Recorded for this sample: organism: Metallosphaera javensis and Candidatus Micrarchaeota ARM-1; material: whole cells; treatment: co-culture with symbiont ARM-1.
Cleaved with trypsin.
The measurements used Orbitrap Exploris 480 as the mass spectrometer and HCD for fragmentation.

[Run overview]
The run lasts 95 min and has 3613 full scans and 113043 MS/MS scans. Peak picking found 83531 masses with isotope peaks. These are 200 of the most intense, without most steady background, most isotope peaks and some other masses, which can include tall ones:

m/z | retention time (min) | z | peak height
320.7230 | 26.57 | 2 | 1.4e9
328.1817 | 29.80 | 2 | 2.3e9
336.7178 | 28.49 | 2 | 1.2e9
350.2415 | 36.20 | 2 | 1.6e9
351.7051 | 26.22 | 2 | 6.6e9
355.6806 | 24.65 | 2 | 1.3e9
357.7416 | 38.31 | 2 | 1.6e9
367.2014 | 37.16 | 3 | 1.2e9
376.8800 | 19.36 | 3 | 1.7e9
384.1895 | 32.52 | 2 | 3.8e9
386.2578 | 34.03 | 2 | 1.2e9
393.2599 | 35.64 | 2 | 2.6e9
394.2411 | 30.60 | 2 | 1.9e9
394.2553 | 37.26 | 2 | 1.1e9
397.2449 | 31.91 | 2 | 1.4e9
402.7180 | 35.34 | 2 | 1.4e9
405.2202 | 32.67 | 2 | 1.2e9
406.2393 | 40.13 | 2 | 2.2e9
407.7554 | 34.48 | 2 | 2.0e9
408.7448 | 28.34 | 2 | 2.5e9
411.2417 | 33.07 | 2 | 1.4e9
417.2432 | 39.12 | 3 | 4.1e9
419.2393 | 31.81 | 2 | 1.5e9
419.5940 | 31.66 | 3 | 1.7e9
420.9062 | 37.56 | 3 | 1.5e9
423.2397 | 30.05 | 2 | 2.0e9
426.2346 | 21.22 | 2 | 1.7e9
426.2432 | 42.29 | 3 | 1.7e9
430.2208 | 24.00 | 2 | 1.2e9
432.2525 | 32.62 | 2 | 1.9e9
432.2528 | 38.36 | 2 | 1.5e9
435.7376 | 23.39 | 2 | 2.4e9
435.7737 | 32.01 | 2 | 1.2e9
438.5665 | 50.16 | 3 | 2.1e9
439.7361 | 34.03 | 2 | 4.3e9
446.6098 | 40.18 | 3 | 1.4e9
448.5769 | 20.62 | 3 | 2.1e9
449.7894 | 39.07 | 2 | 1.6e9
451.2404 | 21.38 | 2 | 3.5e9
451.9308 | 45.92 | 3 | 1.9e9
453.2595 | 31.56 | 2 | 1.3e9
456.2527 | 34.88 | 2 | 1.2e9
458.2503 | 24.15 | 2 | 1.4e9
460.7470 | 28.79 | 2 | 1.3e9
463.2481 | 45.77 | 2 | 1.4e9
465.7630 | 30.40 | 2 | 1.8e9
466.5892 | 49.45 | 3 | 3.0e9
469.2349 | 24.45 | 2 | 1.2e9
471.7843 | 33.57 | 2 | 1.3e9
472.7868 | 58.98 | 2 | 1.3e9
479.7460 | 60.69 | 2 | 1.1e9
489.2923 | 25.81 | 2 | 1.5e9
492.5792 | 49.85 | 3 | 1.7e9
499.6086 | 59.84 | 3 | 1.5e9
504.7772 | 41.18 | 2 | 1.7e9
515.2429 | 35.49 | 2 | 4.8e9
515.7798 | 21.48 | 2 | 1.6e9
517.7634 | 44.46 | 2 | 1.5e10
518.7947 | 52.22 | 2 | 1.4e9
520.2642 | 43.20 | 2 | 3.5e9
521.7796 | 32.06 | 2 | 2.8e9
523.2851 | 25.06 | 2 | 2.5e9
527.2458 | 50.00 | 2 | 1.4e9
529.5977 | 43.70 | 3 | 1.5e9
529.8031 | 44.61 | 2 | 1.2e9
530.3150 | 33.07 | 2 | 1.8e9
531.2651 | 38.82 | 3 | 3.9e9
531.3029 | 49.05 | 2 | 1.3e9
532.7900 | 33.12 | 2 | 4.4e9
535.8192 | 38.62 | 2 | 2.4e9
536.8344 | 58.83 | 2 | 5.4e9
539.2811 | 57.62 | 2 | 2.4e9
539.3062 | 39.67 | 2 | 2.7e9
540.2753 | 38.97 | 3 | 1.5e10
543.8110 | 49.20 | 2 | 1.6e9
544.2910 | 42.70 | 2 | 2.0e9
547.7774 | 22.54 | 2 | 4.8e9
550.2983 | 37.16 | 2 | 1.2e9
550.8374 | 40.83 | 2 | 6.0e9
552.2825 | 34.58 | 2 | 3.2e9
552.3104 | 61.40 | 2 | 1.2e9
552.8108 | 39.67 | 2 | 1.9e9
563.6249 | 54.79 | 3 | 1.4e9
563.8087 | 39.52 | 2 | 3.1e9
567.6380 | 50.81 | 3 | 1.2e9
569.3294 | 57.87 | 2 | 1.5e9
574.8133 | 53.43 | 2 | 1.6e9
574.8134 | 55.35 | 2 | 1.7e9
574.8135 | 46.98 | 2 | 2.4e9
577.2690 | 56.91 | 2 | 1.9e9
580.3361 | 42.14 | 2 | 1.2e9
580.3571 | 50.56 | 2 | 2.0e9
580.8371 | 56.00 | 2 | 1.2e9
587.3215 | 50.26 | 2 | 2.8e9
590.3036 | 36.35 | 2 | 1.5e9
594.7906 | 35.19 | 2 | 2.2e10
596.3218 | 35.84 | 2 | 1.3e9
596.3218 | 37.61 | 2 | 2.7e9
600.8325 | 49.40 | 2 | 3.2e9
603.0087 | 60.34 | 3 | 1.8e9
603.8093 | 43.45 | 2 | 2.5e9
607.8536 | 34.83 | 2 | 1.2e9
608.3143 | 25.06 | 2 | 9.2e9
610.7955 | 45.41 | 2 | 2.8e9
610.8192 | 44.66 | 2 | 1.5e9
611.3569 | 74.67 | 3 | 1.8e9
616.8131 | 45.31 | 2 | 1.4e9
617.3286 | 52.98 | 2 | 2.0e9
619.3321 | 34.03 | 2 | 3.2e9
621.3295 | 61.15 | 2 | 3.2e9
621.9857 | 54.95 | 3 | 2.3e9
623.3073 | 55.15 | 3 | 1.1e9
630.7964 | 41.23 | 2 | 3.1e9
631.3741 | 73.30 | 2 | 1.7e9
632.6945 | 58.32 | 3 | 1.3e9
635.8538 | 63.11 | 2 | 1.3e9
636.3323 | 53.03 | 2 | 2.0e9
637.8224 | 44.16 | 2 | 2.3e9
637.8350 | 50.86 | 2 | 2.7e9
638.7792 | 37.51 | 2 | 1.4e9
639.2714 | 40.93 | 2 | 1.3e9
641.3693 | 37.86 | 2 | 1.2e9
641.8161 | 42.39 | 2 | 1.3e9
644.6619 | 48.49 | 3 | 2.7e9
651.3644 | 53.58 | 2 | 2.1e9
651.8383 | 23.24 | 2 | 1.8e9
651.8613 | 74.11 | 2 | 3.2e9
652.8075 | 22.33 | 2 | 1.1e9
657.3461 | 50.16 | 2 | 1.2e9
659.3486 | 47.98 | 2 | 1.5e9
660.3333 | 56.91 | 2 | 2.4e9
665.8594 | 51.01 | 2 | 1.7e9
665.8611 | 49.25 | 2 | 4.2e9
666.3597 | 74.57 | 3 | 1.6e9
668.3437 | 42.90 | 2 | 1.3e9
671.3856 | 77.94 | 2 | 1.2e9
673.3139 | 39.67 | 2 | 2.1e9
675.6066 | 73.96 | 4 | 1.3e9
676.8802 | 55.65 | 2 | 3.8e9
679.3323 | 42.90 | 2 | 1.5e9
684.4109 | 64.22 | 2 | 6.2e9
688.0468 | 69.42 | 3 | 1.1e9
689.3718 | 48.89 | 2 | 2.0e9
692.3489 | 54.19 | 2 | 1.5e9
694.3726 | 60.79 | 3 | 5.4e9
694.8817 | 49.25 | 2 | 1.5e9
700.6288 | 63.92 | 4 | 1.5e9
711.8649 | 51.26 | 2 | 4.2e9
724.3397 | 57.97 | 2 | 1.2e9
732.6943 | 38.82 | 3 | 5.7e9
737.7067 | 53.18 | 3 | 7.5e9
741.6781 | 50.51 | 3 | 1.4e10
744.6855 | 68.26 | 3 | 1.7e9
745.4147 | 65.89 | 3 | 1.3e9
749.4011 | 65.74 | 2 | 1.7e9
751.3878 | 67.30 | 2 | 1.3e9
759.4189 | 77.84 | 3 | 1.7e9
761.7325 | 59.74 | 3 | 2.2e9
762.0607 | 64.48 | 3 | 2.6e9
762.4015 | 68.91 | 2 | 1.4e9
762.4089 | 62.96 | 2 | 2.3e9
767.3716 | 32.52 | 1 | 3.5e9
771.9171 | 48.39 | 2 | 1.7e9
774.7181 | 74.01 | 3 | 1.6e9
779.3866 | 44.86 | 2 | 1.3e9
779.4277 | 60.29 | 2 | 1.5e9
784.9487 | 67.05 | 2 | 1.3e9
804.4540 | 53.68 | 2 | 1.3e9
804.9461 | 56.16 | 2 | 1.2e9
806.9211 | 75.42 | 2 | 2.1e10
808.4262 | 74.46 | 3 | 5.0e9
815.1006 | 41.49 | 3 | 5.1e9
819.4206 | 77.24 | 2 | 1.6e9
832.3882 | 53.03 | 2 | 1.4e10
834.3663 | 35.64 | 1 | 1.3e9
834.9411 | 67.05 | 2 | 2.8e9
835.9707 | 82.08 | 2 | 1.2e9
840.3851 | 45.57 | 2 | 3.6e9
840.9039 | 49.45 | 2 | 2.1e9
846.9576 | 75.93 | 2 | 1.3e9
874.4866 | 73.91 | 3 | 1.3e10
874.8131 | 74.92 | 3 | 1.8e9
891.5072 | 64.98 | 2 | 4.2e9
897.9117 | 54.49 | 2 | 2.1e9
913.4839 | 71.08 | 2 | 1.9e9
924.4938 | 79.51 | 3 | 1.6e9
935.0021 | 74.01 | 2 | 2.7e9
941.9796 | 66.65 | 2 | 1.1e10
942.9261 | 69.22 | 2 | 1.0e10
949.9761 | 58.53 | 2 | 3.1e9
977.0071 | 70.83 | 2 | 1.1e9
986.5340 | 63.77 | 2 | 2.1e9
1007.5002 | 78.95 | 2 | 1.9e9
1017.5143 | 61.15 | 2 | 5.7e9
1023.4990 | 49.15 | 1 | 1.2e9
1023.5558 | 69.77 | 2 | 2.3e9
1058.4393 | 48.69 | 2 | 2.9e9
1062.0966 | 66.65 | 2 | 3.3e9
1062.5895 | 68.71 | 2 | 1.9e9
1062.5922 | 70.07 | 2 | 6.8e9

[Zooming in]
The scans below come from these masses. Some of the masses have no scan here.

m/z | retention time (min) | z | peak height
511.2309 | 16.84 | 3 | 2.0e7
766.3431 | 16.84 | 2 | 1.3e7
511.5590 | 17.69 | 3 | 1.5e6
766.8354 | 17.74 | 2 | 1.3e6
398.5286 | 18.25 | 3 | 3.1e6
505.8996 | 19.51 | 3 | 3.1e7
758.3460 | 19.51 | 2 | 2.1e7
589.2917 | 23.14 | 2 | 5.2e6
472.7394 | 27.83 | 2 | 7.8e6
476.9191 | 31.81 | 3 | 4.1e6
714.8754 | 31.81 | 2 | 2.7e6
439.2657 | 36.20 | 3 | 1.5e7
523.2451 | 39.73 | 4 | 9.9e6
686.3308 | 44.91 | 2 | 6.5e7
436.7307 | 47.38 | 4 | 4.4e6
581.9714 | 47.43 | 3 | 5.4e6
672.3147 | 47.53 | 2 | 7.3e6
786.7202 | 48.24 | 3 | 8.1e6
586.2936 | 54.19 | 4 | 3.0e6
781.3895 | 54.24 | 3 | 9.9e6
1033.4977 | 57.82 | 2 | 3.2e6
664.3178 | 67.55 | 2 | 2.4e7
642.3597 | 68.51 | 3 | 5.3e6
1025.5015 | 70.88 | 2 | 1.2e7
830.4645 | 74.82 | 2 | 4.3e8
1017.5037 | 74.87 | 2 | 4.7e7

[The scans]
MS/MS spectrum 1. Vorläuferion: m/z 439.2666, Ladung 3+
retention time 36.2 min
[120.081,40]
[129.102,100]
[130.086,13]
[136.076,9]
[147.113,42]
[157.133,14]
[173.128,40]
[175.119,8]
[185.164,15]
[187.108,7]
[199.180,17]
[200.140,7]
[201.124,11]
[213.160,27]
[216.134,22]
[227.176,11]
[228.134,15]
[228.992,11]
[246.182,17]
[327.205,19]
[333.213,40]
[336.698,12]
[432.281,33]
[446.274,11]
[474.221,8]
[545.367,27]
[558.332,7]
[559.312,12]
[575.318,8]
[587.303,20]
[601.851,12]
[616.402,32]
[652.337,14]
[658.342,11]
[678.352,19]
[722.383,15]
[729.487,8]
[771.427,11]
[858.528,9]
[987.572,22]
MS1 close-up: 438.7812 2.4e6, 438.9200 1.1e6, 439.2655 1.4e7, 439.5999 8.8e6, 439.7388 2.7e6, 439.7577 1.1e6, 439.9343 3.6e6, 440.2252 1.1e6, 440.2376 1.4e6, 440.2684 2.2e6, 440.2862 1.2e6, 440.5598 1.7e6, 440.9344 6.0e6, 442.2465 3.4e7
Putative IDs: no peptide assigned

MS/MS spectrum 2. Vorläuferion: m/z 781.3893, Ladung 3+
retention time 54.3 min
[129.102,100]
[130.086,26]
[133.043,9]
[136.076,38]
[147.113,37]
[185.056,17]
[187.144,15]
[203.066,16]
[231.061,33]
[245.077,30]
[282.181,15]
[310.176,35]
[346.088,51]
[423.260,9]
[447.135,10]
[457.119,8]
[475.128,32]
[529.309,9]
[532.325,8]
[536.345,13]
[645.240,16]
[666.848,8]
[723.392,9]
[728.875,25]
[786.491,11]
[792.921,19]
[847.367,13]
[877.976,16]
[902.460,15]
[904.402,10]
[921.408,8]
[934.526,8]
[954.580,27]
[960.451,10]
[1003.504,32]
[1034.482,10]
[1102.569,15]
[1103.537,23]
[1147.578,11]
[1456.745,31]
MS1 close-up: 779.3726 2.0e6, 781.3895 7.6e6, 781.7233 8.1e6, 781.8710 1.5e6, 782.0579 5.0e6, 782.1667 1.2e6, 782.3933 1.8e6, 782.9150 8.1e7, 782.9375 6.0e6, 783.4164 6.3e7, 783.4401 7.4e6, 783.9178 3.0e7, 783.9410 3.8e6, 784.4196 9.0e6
Putative IDs:
1) DDDELGIKPMNC[+57.0215]PAHILIYK	almost certain, 99%
Peak assignments:
- 147.11: y1
- 310.18: y2
- 423.26: y3
- 536.35: y4
- 786.49: y6
- 954.58: y8
- 1456.75: y12
- 728.88: y12++
- 792.92: y13++
- 877.98: y15++
- 934.53: y16++
- 231.06: b2
- 346.09: b3
- 475.13: b4
- 645.24: b6
- 847.37: b15++
- 960.45: b17++
- 129.10: y1-H2O
- 130.09: y1-NH3
- 457.12: b4-H2O
- 203.07: a2
- 447.14: a4
- 245.08: DE internal
- 532.33: PAHIL internal
- 133.04: C(cam) immonium
- 136.08: Y immonium

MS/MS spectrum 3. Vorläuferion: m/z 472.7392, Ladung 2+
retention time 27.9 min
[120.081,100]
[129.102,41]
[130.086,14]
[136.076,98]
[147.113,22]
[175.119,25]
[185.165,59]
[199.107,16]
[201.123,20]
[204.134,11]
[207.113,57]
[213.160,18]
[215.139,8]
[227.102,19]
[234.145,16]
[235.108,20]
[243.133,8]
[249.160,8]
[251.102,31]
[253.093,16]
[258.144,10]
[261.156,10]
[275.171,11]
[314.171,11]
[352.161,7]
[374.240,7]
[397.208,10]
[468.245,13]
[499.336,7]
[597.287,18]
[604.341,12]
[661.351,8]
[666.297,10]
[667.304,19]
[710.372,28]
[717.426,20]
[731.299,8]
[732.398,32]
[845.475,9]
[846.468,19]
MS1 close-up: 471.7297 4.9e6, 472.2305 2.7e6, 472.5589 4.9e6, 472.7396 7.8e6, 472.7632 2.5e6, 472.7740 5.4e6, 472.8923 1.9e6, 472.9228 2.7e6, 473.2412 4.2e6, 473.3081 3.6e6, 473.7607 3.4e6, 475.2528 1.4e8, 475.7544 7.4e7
Putative IDs:
1) AYLEAYSK	almost certain, 99%
Peak assignments:
- 147.11: y1
- 234.15: y2
- 397.21: y3
- 468.25: y4
- 597.29: y5
- 710.37: y6
- 235.11: b2
- 129.10: y1-H2O
- 130.09: y1-NH3
- 207.11: a2
- 314.17: LEA internal
- 136.08: Y immonium

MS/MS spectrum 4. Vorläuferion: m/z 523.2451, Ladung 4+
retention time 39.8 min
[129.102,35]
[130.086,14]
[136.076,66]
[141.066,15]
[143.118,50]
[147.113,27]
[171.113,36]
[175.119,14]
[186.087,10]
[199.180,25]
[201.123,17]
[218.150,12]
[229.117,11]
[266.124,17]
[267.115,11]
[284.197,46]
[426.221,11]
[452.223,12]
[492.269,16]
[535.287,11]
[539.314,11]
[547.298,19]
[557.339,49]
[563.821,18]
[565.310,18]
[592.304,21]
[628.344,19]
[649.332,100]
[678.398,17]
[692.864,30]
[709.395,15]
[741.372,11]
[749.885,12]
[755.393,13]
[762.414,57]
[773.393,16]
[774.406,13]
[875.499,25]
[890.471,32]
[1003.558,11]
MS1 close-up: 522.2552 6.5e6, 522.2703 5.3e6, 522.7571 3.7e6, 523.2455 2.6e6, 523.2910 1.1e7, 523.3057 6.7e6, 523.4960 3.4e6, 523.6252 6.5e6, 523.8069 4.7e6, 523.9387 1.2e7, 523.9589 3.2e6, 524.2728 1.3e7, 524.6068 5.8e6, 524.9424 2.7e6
Putative IDs:
1) MYVC[+57.0215]GPTVYDEVHIGHGR	about even, 60%
Peak assignments:
- 175.12: y1
- 426.22: y4
- 539.31: y5
- 267.12: a2
- 136.08: Y immonium

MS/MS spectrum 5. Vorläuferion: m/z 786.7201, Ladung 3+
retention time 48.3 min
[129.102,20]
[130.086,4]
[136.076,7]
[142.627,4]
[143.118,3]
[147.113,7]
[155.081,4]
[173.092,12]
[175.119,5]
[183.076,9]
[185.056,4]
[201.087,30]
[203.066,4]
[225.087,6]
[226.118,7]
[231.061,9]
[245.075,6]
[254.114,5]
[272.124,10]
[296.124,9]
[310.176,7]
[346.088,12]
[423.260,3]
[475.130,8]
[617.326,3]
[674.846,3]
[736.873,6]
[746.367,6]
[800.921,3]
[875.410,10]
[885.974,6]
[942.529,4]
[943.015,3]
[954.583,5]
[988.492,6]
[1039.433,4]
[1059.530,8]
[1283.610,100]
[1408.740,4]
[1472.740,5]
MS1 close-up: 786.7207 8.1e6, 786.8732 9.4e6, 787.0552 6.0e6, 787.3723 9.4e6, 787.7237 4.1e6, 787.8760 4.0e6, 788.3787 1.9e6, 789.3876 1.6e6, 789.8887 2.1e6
Against scan 2, this peptide measures about 15.99 Da heavier. The peaks in common include that scan's b2, b3, b4, y1, y2, y3 and y8. Moved by the same mass, divided by the ion's charge: that scan's y12 to 1472.74, y12++ to 736.87, y13++ to 800.92, y15++ to 885.97.
Putative IDs:
1) DDDELGIKPM[+15.9949]NC[+57.0215]PAHILIYK	almost certain, 99%
Peak assignments:
- 147.11: y1
- 310.18: y2
- 423.26: y3
- 954.58: y8
- 1472.74: y12
- 736.87: y12++
- 800.92: y13++
- 885.97: y15++
- 231.06: b2
- 346.09: b3
- 475.13: b4
- 129.10: y1-H2O
- 130.09: y1-NH3
- 1408.74: y12-CH4SO
- 203.07: a2
- 136.08: Y immonium

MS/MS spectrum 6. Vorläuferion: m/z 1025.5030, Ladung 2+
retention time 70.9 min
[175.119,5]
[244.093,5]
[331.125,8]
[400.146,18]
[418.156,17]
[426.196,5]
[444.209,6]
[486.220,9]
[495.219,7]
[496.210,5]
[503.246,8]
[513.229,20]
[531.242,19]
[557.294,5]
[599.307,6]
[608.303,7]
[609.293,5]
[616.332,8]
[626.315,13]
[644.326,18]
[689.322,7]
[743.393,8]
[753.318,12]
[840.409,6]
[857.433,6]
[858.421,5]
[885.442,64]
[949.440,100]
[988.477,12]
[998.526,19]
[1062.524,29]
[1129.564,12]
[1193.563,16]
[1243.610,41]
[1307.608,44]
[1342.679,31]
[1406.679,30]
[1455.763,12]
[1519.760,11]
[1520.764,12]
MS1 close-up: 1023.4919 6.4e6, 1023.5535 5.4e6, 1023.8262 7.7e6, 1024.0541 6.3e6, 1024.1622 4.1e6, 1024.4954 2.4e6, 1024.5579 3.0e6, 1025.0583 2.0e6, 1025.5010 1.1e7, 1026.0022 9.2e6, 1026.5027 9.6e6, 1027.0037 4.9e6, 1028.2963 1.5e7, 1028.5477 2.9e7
Putative IDs:
1) SSGADLLVNMLPVGSEM[+15.9949]ASR	highly likely, 90%
Peak assignments:
- 175.12: y1
- 753.32: y7
- 949.44: y9
- 1062.52: y10
- 1193.56: y11
- 1307.61: y12
- 1406.68: y13
- 1519.76: y14
- 418.16: b5
- 531.24: b6
- 644.33: b7
- 743.39: b8
- 857.43: b9
- 988.48: b10
- 689.32: y7-CH4SO
- 885.44: y9-CH4SO
- 998.53: y10-CH4SO
- 1129.56: y11-CH4SO
- 1243.61: y12-CH4SO
- 1342.68: y13-CH4SO
- 1455.76: y14-CH4SO
- 400.15: b5-H2O
- 513.23: b6-H2O
- 626.32: b7-H2O
- 840.41: b9-NH3
- 503.25: a6
- 616.33: a7
- 244.09: GAD internal
- 331.13: SGAD internal
- 1520.76: y14 isotope

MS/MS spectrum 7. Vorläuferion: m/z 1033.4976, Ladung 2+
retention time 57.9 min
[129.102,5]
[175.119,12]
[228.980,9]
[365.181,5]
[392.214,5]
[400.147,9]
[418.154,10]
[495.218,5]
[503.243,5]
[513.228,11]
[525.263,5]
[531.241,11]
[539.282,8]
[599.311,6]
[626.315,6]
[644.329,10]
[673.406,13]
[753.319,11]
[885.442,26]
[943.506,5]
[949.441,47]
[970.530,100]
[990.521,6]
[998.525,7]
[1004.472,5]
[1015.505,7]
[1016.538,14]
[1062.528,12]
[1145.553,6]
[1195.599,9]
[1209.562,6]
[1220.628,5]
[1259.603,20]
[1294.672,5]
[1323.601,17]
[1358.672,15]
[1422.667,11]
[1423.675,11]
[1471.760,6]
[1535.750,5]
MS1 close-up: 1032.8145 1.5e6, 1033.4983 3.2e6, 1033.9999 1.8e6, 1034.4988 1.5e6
Compared with scan 6, the neutral mass is about 15.99 Da heavier. Shared peaks include that scan's b5, b6, b7, y1, y7, y9 and y10. Shifted by that mass: that scan's b10 to 1004.47, y11 to 1209.56, y12 to 1323.60, y13 to 1422.67, y14 to 1535.75.
Putative IDs:
1) SSGADLLVNM[+15.9949]LPVGSEM[+15.9949]ASR	highly likely, 90%
Peak assignments:
- 175.12: y1
- 753.32: y7
- 949.44: y9
- 1062.53: y10
- 1209.56: y11
- 1323.60: y12
- 1422.67: y13
- 1535.75: y14
- 418.15: b5
- 531.24: b6
- 644.33: b7
- 1004.47: b10
- 885.44: y9-CH4SO
- 998.53: y10-CH4SO
- 1259.60: y12-CH4SO
- 1358.67: y13-CH4SO
- 1471.76: y14-CH4SO
- 400.15: b5-H2O
- 513.23: b6-H2O
- 626.32: b7-H2O
- 503.24: a6
- 1423.68: y13 isotope

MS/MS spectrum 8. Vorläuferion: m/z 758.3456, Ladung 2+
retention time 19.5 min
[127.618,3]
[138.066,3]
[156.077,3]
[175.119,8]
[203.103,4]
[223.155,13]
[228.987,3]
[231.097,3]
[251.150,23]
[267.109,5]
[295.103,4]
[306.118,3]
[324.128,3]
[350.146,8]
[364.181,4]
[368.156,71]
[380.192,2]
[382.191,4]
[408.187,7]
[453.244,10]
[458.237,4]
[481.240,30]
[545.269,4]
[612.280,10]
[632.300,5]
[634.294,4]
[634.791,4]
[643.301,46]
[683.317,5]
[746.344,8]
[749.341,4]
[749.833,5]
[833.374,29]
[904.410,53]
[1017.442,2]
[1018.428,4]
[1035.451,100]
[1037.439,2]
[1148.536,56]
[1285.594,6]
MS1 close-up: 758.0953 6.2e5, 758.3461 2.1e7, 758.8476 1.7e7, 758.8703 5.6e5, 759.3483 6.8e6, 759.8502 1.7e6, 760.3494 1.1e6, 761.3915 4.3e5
Putative IDs:
1) TEHLMASNSSGPER	almost certain, 99%
Peak assignments:
- 175.12: y1
- 458.24: y4
- 545.27: y5
- 632.30: y6
- 746.34: y7
- 833.37: y8
- 904.41: y9
- 1035.45: y10
- 1148.54: y11
- 1285.59: y12
- 643.30: y12++
- 231.10: b2
- 368.16: b3
- 481.24: b4
- 612.28: b5
- 683.32: b6
- 408.19: y8-H2O++
- 1017.44: y10-H2O
- 1018.43: y10-NH3
- 634.29: y12-H2O++
- 634.79: y12-NH3++
- 350.15: b3-H2O
- 203.10: a2
- 453.24: a4
- 749.34: p-H2O++
- 749.83: p-NH3++
- 223.16: HL-CO internal
- 251.15: HL internal
- 267.11: EH internal
- 380.19: EHL internal
- 382.19: HLM internal

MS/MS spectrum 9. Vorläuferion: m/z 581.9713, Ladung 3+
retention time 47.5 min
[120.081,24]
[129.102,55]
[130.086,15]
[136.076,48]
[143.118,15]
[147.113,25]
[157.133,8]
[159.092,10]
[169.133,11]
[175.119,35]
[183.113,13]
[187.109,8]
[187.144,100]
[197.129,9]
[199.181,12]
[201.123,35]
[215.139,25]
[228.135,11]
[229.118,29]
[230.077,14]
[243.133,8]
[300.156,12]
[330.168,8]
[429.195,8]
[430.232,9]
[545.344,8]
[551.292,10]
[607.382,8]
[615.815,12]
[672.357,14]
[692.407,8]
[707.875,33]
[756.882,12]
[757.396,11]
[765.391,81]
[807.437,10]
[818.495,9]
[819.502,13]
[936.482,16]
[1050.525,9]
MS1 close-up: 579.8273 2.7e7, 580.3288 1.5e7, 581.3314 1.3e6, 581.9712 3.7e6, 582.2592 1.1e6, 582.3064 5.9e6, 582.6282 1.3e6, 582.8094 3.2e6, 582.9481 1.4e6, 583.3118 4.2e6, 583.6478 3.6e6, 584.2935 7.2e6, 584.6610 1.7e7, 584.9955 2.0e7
Putative IDs:
1) TLDALEIEHDIYRR	almost certain, 99%
Peak assignments:
- 175.12: y1
- 430.23: y6++
- 551.29: y8++
- 615.82: y9++
- 672.36: y10++
- 707.88: y11++
- 765.39: y12++
- 215.14: b2
- 330.17: b3
- 756.88: y12-NH3++
- 197.13: b2-H2O
- 187.14: a2
- 201.12: LD-CO internal
- 229.12: LD internal
- 243.13: LE internal
- 300.16: LDA internal
- 429.20: DALE internal
- 136.08: Y immonium

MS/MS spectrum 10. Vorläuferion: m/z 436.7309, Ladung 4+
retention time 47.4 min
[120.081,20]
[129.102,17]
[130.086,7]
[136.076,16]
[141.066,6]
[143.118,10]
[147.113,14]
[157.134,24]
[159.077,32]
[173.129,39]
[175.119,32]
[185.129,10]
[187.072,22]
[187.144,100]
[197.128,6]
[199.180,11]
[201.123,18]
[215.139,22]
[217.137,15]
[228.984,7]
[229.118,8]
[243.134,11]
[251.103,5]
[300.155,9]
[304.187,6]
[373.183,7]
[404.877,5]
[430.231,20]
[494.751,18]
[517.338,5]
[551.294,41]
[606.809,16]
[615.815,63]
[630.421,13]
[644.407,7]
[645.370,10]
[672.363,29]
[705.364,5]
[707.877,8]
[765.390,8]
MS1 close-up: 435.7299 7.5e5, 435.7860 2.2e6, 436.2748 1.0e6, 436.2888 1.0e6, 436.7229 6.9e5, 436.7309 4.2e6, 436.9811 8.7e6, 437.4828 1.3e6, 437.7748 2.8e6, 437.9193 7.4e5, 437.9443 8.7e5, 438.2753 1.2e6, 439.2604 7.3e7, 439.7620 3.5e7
The same neutral mass as scan 9, at another charge and at about the same time. Shared peaks include scan 9's b2, y1, y6++, y8++, y9++, y10++, y11++ and y12++.
Putative IDs:
1) TLDALEIEHDIYRR	almost certain, 99%
Peak assignments:
- 175.12: y1
- 304.19: y4++
- 430.23: y6++
- 494.75: y7++
- 551.29: y8++
- 615.82: y9++
- 672.36: y10++
- 707.88: y11++
- 765.39: y12++
- 215.14: b2
- 705.36: y5-NH3
- 606.81: y9-H2O++
- 197.13: b2-H2O
- 187.14: a2
- 157.13: AL-CO internal
- 159.08: DA-CO internal
- 185.13: AL internal
- 187.07: DA internal
- 201.12: LD-CO internal
- 229.12: LD internal
- 243.13: LE internal
- 300.16: LDA internal
- 136.08: Y immonium

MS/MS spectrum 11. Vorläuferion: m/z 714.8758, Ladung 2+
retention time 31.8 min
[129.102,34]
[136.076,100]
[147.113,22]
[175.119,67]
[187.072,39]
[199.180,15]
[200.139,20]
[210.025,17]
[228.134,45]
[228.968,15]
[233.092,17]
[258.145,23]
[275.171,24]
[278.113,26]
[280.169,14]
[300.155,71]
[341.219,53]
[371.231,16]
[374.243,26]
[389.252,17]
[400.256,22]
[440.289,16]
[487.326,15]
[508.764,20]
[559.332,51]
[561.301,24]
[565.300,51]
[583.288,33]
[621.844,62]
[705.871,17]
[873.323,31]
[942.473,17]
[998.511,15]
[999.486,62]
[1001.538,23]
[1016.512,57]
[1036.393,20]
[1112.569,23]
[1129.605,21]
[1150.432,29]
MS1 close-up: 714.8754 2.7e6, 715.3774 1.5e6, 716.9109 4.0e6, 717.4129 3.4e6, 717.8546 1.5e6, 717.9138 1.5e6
Putative IDs:
1) GEIIGGVEDVRER	highly likely, 90%
Peak assignments:
- 175.12: y1
- 559.33: y4
- 1016.51: y9
- 508.76: y9++
- 1129.61: y10
- 565.30: y10++
- 621.84: y11++
- 187.07: b2
- 300.16: b3
- 942.47: y8-NH3
- 998.51: y9-H2O
- 999.49: y9-NH3
- 1112.57: y10-NH3
- 705.87: p-H2O++
- 228.13: IGG internal
- 341.22: IIGG internal

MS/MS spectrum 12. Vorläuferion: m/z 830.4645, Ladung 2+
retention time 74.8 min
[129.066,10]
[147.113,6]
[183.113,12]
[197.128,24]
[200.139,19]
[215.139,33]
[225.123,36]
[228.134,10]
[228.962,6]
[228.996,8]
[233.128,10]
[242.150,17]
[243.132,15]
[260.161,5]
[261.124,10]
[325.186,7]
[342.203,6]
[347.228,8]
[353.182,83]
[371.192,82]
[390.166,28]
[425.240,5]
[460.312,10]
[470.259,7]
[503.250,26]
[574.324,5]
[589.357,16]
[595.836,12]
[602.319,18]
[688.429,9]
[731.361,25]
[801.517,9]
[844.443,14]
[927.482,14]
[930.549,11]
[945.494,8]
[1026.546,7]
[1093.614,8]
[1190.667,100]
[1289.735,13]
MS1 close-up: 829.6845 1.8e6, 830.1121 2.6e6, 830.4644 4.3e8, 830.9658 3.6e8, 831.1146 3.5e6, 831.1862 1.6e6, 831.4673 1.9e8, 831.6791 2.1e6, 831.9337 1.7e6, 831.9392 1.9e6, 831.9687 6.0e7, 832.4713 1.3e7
Putative IDs:
1) ELQVPYELVELTVK	almost certain, 99%
Peak assignments:
- 147.11: y1
- 347.23: y3
- 460.31: y4
- 589.36: y5
- 688.43: y6
- 801.52: y7
- 930.55: y8
- 1093.61: y9
- 1190.67: y10
- 595.84: y10++
- 1289.74: y11
- 243.13: b2
- 371.19: b3
- 470.26: b4
- 225.12: b2-H2O
- 353.18: b3-H2O
- 215.14: a2
- 197.13: VP internal
- 200.14: QV-CO internal
- 228.13: QV internal
- 233.13: PY-CO internal
- 242.15: LQ internal
- 261.12: PY internal
- 325.19: QVP internal
- 342.20: ELV internal
- 390.17: PYE internal
- 503.25: PYEL internal
- 602.32: PYELV internal
- 731.36: PYELVE internal

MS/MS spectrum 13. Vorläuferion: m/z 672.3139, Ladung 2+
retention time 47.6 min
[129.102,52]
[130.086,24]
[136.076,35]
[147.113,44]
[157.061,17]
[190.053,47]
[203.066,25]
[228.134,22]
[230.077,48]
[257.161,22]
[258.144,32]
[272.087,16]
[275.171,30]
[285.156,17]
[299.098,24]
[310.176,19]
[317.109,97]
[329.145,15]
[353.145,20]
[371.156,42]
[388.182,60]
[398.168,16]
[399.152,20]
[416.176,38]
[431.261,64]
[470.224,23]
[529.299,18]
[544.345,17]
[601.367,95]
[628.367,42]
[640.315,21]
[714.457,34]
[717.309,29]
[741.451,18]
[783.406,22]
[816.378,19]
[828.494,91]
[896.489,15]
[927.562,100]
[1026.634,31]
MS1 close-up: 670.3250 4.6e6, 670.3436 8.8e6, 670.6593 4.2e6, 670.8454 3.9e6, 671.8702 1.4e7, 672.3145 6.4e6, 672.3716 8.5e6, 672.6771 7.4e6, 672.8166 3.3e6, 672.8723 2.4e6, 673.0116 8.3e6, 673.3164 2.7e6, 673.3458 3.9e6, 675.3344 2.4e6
Putative IDs:
1) [+42.0106]-M[+15.9949]EEIVKDYMK	highly likely, 90%
Peak assignments:
- 147.11: y1
- 783.41: y6
- 896.49: y7
- 190.05: b1
- 129.10: y1-H2O
- 130.09: y1-NH3
- 640.32: p-CH4SO++
- 136.08: Y immonium

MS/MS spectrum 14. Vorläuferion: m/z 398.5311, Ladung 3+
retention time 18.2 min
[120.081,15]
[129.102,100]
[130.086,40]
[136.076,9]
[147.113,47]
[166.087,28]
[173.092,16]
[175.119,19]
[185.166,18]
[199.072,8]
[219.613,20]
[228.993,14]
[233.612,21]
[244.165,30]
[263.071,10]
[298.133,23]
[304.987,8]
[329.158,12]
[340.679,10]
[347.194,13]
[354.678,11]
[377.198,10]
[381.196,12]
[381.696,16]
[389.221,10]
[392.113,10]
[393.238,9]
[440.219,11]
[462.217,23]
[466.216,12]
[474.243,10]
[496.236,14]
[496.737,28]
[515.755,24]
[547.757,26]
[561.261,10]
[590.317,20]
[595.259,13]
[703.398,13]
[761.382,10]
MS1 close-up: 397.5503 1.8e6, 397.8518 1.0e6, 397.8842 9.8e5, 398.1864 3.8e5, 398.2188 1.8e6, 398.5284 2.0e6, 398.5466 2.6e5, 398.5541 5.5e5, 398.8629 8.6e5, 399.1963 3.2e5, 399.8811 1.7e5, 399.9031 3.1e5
Putative IDs:
1) VM[+15.9949]DEIKDAEK	highly likely, 90%
Peak assignments:
- 147.11: y1
- 347.19: y3
- 462.22: y4
- 590.32: y5
- 703.40: y6
- 474.24: y8++
- 547.76: y9++
- 129.10: y1-H2O
- 130.09: y1-NH3
- 515.76: y9-CH4SO++
- 377.20: p-CH4SO+++
- 392.11: M[+15.9949]DE internal

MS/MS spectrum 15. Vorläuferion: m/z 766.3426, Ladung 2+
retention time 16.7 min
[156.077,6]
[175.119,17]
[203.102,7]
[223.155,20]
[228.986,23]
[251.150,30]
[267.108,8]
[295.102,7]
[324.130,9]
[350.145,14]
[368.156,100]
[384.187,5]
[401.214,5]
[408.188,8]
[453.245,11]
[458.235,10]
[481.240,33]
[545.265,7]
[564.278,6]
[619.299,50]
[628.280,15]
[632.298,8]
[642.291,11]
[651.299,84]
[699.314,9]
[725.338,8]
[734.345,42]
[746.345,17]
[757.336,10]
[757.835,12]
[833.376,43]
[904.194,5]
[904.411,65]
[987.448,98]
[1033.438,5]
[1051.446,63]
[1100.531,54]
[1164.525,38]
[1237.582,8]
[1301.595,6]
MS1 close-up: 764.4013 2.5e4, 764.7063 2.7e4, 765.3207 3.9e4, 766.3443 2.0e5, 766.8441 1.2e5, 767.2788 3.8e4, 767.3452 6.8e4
Relative to scan 8, this peptide measures about 15.99 Da heavier. Shared peaks include scan 8's b4, y1, y4, y5, y6, y7, y8 and y9. Shifted by that mass: that scan's b5 to 628.28, b6 to 699.31, y10 to 1051.45, y11 to 1164.53, y12 to 1301.60.
Putative IDs:
1) TEHLM[+15.9949]ASNSSGPER	almost certain, 99%
Peak assignments:
- 175.12: y1
- 401.21: y3
- 458.24: y4
- 545.27: y5
- 632.30: y6
- 746.35: y7
- 833.38: y8
- 904.41: y9
- 1051.45: y10
- 1164.53: y11
- 1301.60: y12
- 651.30: y12++
- 368.16: b3
- 481.24: b4
- 628.28: b5
- 699.31: b6
- 384.19: y3-NH3
- 408.19: y8-H2O++
- 987.45: y10-CH4SO
- 1033.44: y10-H2O
- 1100.53: y11-CH4SO
- 619.30: y12-CH4SO++
- 642.29: y12-H2O++
- 350.15: b3-H2O
- 564.28: b5-CH4SO
- 203.10: a2
- 453.25: a4
- 734.35: p-CH4SO++
- 757.34: p-H2O++
- 757.84: p-NH3++
- 223.16: HL-CO internal
- 251.15: HL internal
- 267.11: EH internal

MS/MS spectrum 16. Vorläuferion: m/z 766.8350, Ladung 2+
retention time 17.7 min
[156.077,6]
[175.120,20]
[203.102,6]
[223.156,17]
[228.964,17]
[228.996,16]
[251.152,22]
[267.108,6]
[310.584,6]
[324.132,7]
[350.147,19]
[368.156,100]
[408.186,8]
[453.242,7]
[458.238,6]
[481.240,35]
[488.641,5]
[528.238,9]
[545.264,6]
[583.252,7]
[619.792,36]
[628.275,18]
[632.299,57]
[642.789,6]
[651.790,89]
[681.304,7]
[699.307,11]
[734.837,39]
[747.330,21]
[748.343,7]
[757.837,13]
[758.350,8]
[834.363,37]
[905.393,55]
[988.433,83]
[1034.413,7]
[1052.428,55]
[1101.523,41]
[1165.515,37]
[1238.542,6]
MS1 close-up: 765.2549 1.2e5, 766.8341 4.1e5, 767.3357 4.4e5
Compared with scan 15, this peptide measures about 0.98 Da heavier. The peaks in common include that scan's b3, b4, b5, b6, y1, y4, y5 and y6. Shifted by that mass: scan 15's y7 to 747.33, y8 to 834.36, y9 to 905.39, y10 to 1052.43, y11 to 1165.52.
Putative IDs:
1) TEHLM[+15.9949]ASN[+0.9840]SSGPER	almost certain, 99%
Peak assignments:
- 175.12: y1
- 458.24: y4
- 545.26: y5
- 632.30: y6
- 747.33: y7
- 834.36: y8
- 905.39: y9
- 1052.43: y10
- 1165.52: y11
- 651.79: y12++
- 368.16: b3
- 481.24: b4
- 628.28: b5
- 699.31: b6
- 528.24: y5-NH3
- 988.43: y10-CH4SO
- 1034.41: y10-H2O
- 1101.52: y11-CH4SO
- 619.79: y12-CH4SO++
- 642.79: y12-H2O++
- 350.15: b3-H2O
- 681.30: b6-H2O
- 203.10: a2
- 453.24: a4
- 734.84: p-CH4SO++
- 757.84: p-H2O++
- 223.16: HL-CO internal
- 251.15: HL internal
- 267.11: EH internal

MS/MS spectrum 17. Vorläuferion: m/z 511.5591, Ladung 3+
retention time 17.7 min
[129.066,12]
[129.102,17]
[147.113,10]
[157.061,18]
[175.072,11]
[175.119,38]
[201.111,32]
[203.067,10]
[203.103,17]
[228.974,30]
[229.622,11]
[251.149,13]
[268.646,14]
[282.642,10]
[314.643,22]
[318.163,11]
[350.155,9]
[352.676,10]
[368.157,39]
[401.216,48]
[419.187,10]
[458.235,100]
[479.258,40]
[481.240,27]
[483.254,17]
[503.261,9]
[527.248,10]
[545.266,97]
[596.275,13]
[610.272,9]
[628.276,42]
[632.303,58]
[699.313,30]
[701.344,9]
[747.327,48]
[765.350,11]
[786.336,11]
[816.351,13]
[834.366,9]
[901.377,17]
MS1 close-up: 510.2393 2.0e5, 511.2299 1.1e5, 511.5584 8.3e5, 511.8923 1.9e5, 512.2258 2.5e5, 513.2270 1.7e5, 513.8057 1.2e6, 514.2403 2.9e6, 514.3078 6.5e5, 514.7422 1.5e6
The same neutral mass as scan 16, at another charge and at about the same time. Recurring here: that scan's b5, b6, y1, y4, y5, y6, y7 and y8.
Putative IDs:
1) TEHLM[+15.9949]ASN[+0.9840]SSGPER	almost certain, 99%
Peak assignments:
- 175.12: y1
- 401.22: y3
- 201.11: y3++
- 458.24: y4
- 229.62: y4++
- 545.27: y5
- 632.30: y6
- 747.33: y7
- 834.37: y8
- 368.16: b3
- 481.24: b4
- 628.28: b5
- 314.64: b5++
- 699.31: b6
- 350.16: b6++
- 786.34: b7
- 901.38: b8
- 816.35: y8-H2O
- 610.27: b5-H2O
- 203.10: a2
- 157.06: SS-H2O internal
- 175.07: SS internal
- 203.07: SN[+0.9840] internal
- 251.15: HL internal

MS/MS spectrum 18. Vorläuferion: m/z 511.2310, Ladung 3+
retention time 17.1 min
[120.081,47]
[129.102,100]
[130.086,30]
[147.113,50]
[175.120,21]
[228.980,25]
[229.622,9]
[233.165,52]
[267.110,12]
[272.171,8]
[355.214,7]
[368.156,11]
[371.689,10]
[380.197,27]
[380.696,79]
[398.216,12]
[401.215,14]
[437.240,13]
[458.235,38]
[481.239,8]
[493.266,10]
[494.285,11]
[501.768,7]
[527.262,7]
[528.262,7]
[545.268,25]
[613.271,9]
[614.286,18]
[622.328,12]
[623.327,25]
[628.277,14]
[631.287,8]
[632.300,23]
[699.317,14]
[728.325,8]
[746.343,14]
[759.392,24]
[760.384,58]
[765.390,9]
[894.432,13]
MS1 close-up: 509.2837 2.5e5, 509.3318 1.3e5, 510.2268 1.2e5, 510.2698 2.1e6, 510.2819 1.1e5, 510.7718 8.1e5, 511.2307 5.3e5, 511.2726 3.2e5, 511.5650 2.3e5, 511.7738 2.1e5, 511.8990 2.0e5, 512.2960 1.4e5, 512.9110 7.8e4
The same neutral mass as scan 15, at another charge and at about the same time. The peaks in common include that scan's b5, b6, y1, y3, y4, y5, y6 and y7.
Putative IDs:
1) TEHLM[+15.9949]ASNSSGPER	almost certain, 99%
Peak assignments:
- 175.12: y1
- 401.22: y3
- 458.24: y4
- 229.62: y4++
- 545.27: y5
- 632.30: y6
- 746.34: y7
- 368.16: b3
- 481.24: b4
- 628.28: b5
- 699.32: b6
- 527.26: y5-H2O
- 614.29: y6-H2O

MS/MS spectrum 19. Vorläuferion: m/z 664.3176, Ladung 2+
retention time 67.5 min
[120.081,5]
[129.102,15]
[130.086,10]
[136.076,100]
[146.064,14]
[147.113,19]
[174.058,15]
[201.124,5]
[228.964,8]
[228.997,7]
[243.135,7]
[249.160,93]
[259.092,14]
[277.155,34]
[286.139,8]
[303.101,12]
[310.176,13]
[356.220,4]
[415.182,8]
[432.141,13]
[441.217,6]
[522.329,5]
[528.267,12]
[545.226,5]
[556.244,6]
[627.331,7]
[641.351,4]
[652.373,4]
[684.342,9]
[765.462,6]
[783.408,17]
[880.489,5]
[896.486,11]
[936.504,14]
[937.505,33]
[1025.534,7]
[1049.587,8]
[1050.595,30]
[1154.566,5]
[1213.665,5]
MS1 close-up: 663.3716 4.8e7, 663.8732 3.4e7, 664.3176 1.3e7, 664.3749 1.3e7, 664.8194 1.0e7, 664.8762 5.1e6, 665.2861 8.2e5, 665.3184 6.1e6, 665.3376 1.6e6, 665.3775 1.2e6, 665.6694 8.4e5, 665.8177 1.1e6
Compared with scan 13, this peptide measures about 15.99 Da lighter. Shared peaks include that scan's y1, y6 and y7. Shifted by that mass: that scan's b1 to 174.06.
Putative IDs:
1) [+42.0106]-MEEIVKDYMK	almost certain, 98%
Peak assignments:
- 147.11: y1
- 441.22: y3
- 556.24: y4
- 684.34: y5
- 783.41: y6
- 896.49: y7
- 1025.53: y8
- 174.06: b1
- 303.10: b2
- 432.14: b3
- 545.23: b4
- 129.10: y1-H2O
- 130.09: y1-NH3
- 146.06: a1
- 243.14: EI internal
- 259.09: EE internal
- 136.08: Y immonium

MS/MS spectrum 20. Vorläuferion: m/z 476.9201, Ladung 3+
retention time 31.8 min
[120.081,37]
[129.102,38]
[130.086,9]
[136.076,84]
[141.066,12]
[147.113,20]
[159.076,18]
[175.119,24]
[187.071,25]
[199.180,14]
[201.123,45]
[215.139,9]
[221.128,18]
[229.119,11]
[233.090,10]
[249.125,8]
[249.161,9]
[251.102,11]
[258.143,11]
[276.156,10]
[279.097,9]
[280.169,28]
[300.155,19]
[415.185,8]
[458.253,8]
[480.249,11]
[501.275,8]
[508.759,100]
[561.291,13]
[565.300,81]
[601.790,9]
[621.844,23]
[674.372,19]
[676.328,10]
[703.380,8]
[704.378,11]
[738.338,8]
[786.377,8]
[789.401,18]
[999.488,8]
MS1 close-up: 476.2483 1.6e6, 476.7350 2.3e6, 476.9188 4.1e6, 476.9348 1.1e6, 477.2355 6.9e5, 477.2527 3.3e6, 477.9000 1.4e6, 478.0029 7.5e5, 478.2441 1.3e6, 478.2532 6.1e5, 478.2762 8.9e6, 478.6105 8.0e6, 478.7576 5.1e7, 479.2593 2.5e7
Same neutral mass as scan 11, at another charge and at about the same time. Recurring here: scan 11's b2, b3, y1, y9++, y10++ and y11++.
Putative IDs:
1) GEIIGGVEDVRER	almost certain, 99%
Peak assignments:
- 175.12: y1
- 280.17: y4++
- 480.25: y8++
- 508.76: y9++
- 565.30: y10++
- 621.84: y11++
- 187.07: b2
- 300.16: b3
- 786.38: y6-NH3
- 999.49: y9-NH3
- 159.08: a2
- 201.12: VE-CO internal
- 229.12: VE internal

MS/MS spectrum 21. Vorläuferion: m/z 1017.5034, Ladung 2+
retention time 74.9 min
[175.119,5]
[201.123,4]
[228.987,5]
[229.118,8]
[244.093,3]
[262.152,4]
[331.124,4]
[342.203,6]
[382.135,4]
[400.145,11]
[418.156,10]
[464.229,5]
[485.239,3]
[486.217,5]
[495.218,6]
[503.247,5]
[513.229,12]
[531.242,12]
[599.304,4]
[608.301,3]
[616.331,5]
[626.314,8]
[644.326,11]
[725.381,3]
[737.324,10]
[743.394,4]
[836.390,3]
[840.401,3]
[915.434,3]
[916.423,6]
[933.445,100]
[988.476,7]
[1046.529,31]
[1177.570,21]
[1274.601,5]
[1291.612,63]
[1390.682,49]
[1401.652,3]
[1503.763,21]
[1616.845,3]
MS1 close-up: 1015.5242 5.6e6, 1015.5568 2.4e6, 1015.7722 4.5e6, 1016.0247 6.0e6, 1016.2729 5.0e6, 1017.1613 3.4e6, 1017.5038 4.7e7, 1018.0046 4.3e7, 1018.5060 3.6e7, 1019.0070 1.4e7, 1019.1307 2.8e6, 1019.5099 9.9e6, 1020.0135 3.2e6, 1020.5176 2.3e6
Relative to scan 6, this peptide measures about 16.00 Da lighter. Shared peaks include scan 6's b5, b6, b7, b8, b10 and y1. Moved by the same mass: scan 6's y7 to 737.32, y9 to 933.45, y10 to 1046.53, y11 to 1177.57, y12 to 1291.61.
Putative IDs:
1) SSGADLLVNMLPVGSEMASR	almost certain, 99%
Peak assignments:
- 175.12: y1
- 262.15: y2
- 464.23: y4
- 737.32: y7
- 836.39: y8
- 933.45: y9
- 1046.53: y10
- 1177.57: y11
- 1291.61: y12
- 1390.68: y13
- 1503.76: y14
- 1616.85: y15
- 418.16: b5
- 531.24: b6
- 644.33: b7
- 743.39: b8
- 988.48: b10
- 915.43: y9-H2O
- 916.42: y9-NH3
- 400.15: b5-H2O
- 513.23: b6-H2O
- 626.31: b7-H2O
- 725.38: b8-H2O
- 840.40: b9-NH3
- 503.25: a6
- 616.33: a7
- 201.12: DL-CO internal
- 229.12: DL internal
- 244.09: GAD internal
- 331.12: SGAD internal
- 342.20: DLL internal

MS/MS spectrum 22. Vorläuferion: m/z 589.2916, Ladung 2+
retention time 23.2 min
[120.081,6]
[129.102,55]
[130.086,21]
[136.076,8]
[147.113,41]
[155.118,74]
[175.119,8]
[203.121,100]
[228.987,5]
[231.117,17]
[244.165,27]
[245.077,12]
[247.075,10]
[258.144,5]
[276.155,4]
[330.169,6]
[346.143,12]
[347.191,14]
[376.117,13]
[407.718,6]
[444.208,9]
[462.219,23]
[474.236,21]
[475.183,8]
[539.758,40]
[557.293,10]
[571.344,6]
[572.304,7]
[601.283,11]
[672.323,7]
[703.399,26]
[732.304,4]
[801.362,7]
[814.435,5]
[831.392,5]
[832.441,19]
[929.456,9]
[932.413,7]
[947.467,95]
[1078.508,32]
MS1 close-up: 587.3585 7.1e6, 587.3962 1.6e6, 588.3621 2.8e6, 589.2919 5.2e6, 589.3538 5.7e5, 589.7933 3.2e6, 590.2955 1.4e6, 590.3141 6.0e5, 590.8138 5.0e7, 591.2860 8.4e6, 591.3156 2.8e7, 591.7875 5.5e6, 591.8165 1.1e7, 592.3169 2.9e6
Relative to scan 14, this peptide measures about 16.00 Da lighter. Shared peaks include scan 14's y1, y3, y4, y6 and y8++. Moved by the same mass, divided by the ion's charge: scan 14's y9++ to 539.76.
Putative IDs:
1) VMDEIKDAEK	almost certain, 99%
Peak assignments:
- 147.11: y1
- 276.16: y2
- 347.19: y3
- 462.22: y4
- 703.40: y6
- 832.44: y7
- 947.47: y8
- 474.24: y8++
- 1078.51: y9
- 539.76: y9++
- 231.12: b2
- 346.14: b3
- 475.18: b4
- 831.39: b7
- 129.10: y1-H2O
- 130.09: y1-NH3
- 258.14: y2-H2O
- 330.17: y3-NH3
- 444.21: y4-H2O
- 572.30: y5-H2O
- 814.44: y7-H2O
- 407.72: y7-H2O++
- 929.46: y8-H2O
- 203.12: a2
- 245.08: DE internal
- 247.08: MD internal
- 376.12: MDE internal

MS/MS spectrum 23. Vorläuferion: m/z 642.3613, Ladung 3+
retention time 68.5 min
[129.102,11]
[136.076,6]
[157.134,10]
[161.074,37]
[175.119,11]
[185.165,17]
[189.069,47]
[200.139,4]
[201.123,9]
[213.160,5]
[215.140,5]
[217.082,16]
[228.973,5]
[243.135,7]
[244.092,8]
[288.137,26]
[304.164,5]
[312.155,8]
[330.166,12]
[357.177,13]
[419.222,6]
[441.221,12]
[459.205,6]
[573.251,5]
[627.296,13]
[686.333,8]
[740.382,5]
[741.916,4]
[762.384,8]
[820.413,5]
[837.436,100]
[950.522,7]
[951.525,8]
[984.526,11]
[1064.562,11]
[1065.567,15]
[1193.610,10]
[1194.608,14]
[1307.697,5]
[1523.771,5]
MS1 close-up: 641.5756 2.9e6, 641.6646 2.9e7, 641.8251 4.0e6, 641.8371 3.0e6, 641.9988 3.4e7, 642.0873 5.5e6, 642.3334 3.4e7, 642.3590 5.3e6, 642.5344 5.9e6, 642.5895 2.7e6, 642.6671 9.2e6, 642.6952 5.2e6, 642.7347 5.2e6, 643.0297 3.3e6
Putative IDs:
1) GADILIAASMPGPNTIPKR selected as M+3	less likely, 30%
Peak assignments:
- 175.12: y1
- 244.09: b3
- 357.18: b4
- 1194.61: b13

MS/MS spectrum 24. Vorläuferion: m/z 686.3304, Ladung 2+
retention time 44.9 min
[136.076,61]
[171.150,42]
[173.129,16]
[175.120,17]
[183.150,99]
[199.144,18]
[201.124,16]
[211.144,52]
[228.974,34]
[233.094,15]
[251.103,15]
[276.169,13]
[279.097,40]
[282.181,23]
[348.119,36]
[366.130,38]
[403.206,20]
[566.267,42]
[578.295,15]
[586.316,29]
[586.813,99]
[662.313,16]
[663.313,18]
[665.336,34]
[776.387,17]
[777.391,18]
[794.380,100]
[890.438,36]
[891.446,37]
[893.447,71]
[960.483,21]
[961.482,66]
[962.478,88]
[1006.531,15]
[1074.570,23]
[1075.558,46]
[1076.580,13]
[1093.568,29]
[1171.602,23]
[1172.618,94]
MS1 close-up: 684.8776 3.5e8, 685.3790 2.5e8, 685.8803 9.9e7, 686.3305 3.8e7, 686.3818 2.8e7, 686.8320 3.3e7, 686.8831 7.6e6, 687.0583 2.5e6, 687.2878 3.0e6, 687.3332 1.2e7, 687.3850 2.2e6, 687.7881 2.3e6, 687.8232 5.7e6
Putative IDs:
1) YDSLVEVYGGNR	almost certain, 99%
Peak assignments:
- 175.12: y1
- 403.21: y4
- 566.27: y5
- 665.34: y6
- 794.38: y7
- 893.45: y8
- 1006.53: y9
- 1093.57: y10
- 279.10: b2
- 366.13: b3
- 1075.56: y10-H2O
- 348.12: b3-H2O
- 251.10: a2
- 136.08: Y immonium

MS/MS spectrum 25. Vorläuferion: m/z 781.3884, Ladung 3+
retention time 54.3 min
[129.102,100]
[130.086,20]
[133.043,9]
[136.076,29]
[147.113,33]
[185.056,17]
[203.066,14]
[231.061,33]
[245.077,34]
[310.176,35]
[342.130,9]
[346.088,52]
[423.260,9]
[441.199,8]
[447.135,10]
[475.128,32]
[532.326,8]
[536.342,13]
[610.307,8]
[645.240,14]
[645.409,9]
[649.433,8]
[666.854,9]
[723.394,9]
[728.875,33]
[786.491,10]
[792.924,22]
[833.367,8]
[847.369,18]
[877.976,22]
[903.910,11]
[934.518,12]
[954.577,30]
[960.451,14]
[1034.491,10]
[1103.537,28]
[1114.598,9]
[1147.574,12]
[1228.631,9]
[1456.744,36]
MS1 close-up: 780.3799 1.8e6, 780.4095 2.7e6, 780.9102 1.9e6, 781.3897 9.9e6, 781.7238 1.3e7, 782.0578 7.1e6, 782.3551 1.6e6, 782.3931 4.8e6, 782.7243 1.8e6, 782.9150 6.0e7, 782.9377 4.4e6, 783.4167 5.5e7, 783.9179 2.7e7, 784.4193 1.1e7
Same precursor as scan 2 and at about the same time. Recurring here: that scan's y4, y6, y8, y12, y12++, y13++, y15++ and y16++.
Putative IDs:
1) DDDELGIKPMNC[+57.0215]PAHILIYK	almost certain, 99%
Peak assignments:
- 147.11: y1
- 310.18: y2
- 423.26: y3
- 536.34: y4
- 649.43: y5
- 786.49: y6
- 954.58: y8
- 1114.60: y9
- 1456.74: y12
- 728.88: y12++
- 792.92: y13++
- 877.98: y15++
- 934.52: y16++
- 231.06: b2
- 346.09: b3
- 475.13: b4
- 645.24: b6
- 847.37: b15++
- 903.91: b16++
- 960.45: b17++
- 129.10: y1-H2O
- 130.09: y1-NH3
- 203.07: a2
- 447.14: a4
- 245.08: DE internal
- 532.33: PAHIL internal
- 645.41: PAHILI internal
- 133.04: C(cam) immonium
- 136.08: Y immonium

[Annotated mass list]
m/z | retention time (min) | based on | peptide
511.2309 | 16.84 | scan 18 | TEHLM[+15.9949]ASNSSGPER
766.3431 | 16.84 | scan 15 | TEHLM[+15.9949]ASNSSGPER
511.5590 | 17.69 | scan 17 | TEHLM[+15.9949]ASN[+0.9840]SSGPER
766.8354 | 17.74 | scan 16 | TEHLM[+15.9949]ASN[+0.9840]SSGPER
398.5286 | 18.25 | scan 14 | VM[+15.9949]DEIKDAEK
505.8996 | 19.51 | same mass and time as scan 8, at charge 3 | TEHLMASNSSGPER
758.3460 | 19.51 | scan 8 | TEHLMASNSSGPER
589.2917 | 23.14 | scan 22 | VMDEIKDAEK
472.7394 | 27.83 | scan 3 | AYLEAYSK
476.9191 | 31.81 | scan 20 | GEIIGGVEDVRER
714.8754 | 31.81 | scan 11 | GEIIGGVEDVRER
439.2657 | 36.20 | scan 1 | no label
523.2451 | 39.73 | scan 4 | MYVC[+57.0215]GPTVYDEVHIGHGR (uncertain)
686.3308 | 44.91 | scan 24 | YDSLVEVYGGNR
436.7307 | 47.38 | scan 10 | TLDALEIEHDIYRR
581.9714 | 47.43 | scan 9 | TLDALEIEHDIYRR
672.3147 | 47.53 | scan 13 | [+42.0106]-M[+15.9949]EEIVKDYMK
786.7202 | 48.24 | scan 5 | DDDELGIKPM[+15.9949]NC[+57.0215]PAHILIYK
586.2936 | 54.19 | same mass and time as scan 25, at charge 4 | DDDELGIKPMNC[+57.0215]PAHILIYK
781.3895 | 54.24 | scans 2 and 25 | DDDELGIKPMNC[+57.0215]PAHILIYK
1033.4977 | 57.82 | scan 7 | SSGADLLVNM[+15.9949]LPVGSEM[+15.9949]ASR
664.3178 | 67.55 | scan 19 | [+42.0106]-MEEIVKDYMK
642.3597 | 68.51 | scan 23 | GADILIAASMPGPNTIPKR selected as M+3 (only a guess)
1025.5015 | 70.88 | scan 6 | SSGADLLVNMLPVGSEM[+15.9949]ASR
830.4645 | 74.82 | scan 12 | ELQVPYELVELTVK
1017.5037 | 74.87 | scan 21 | SSGADLLVNMLPVGSEMASR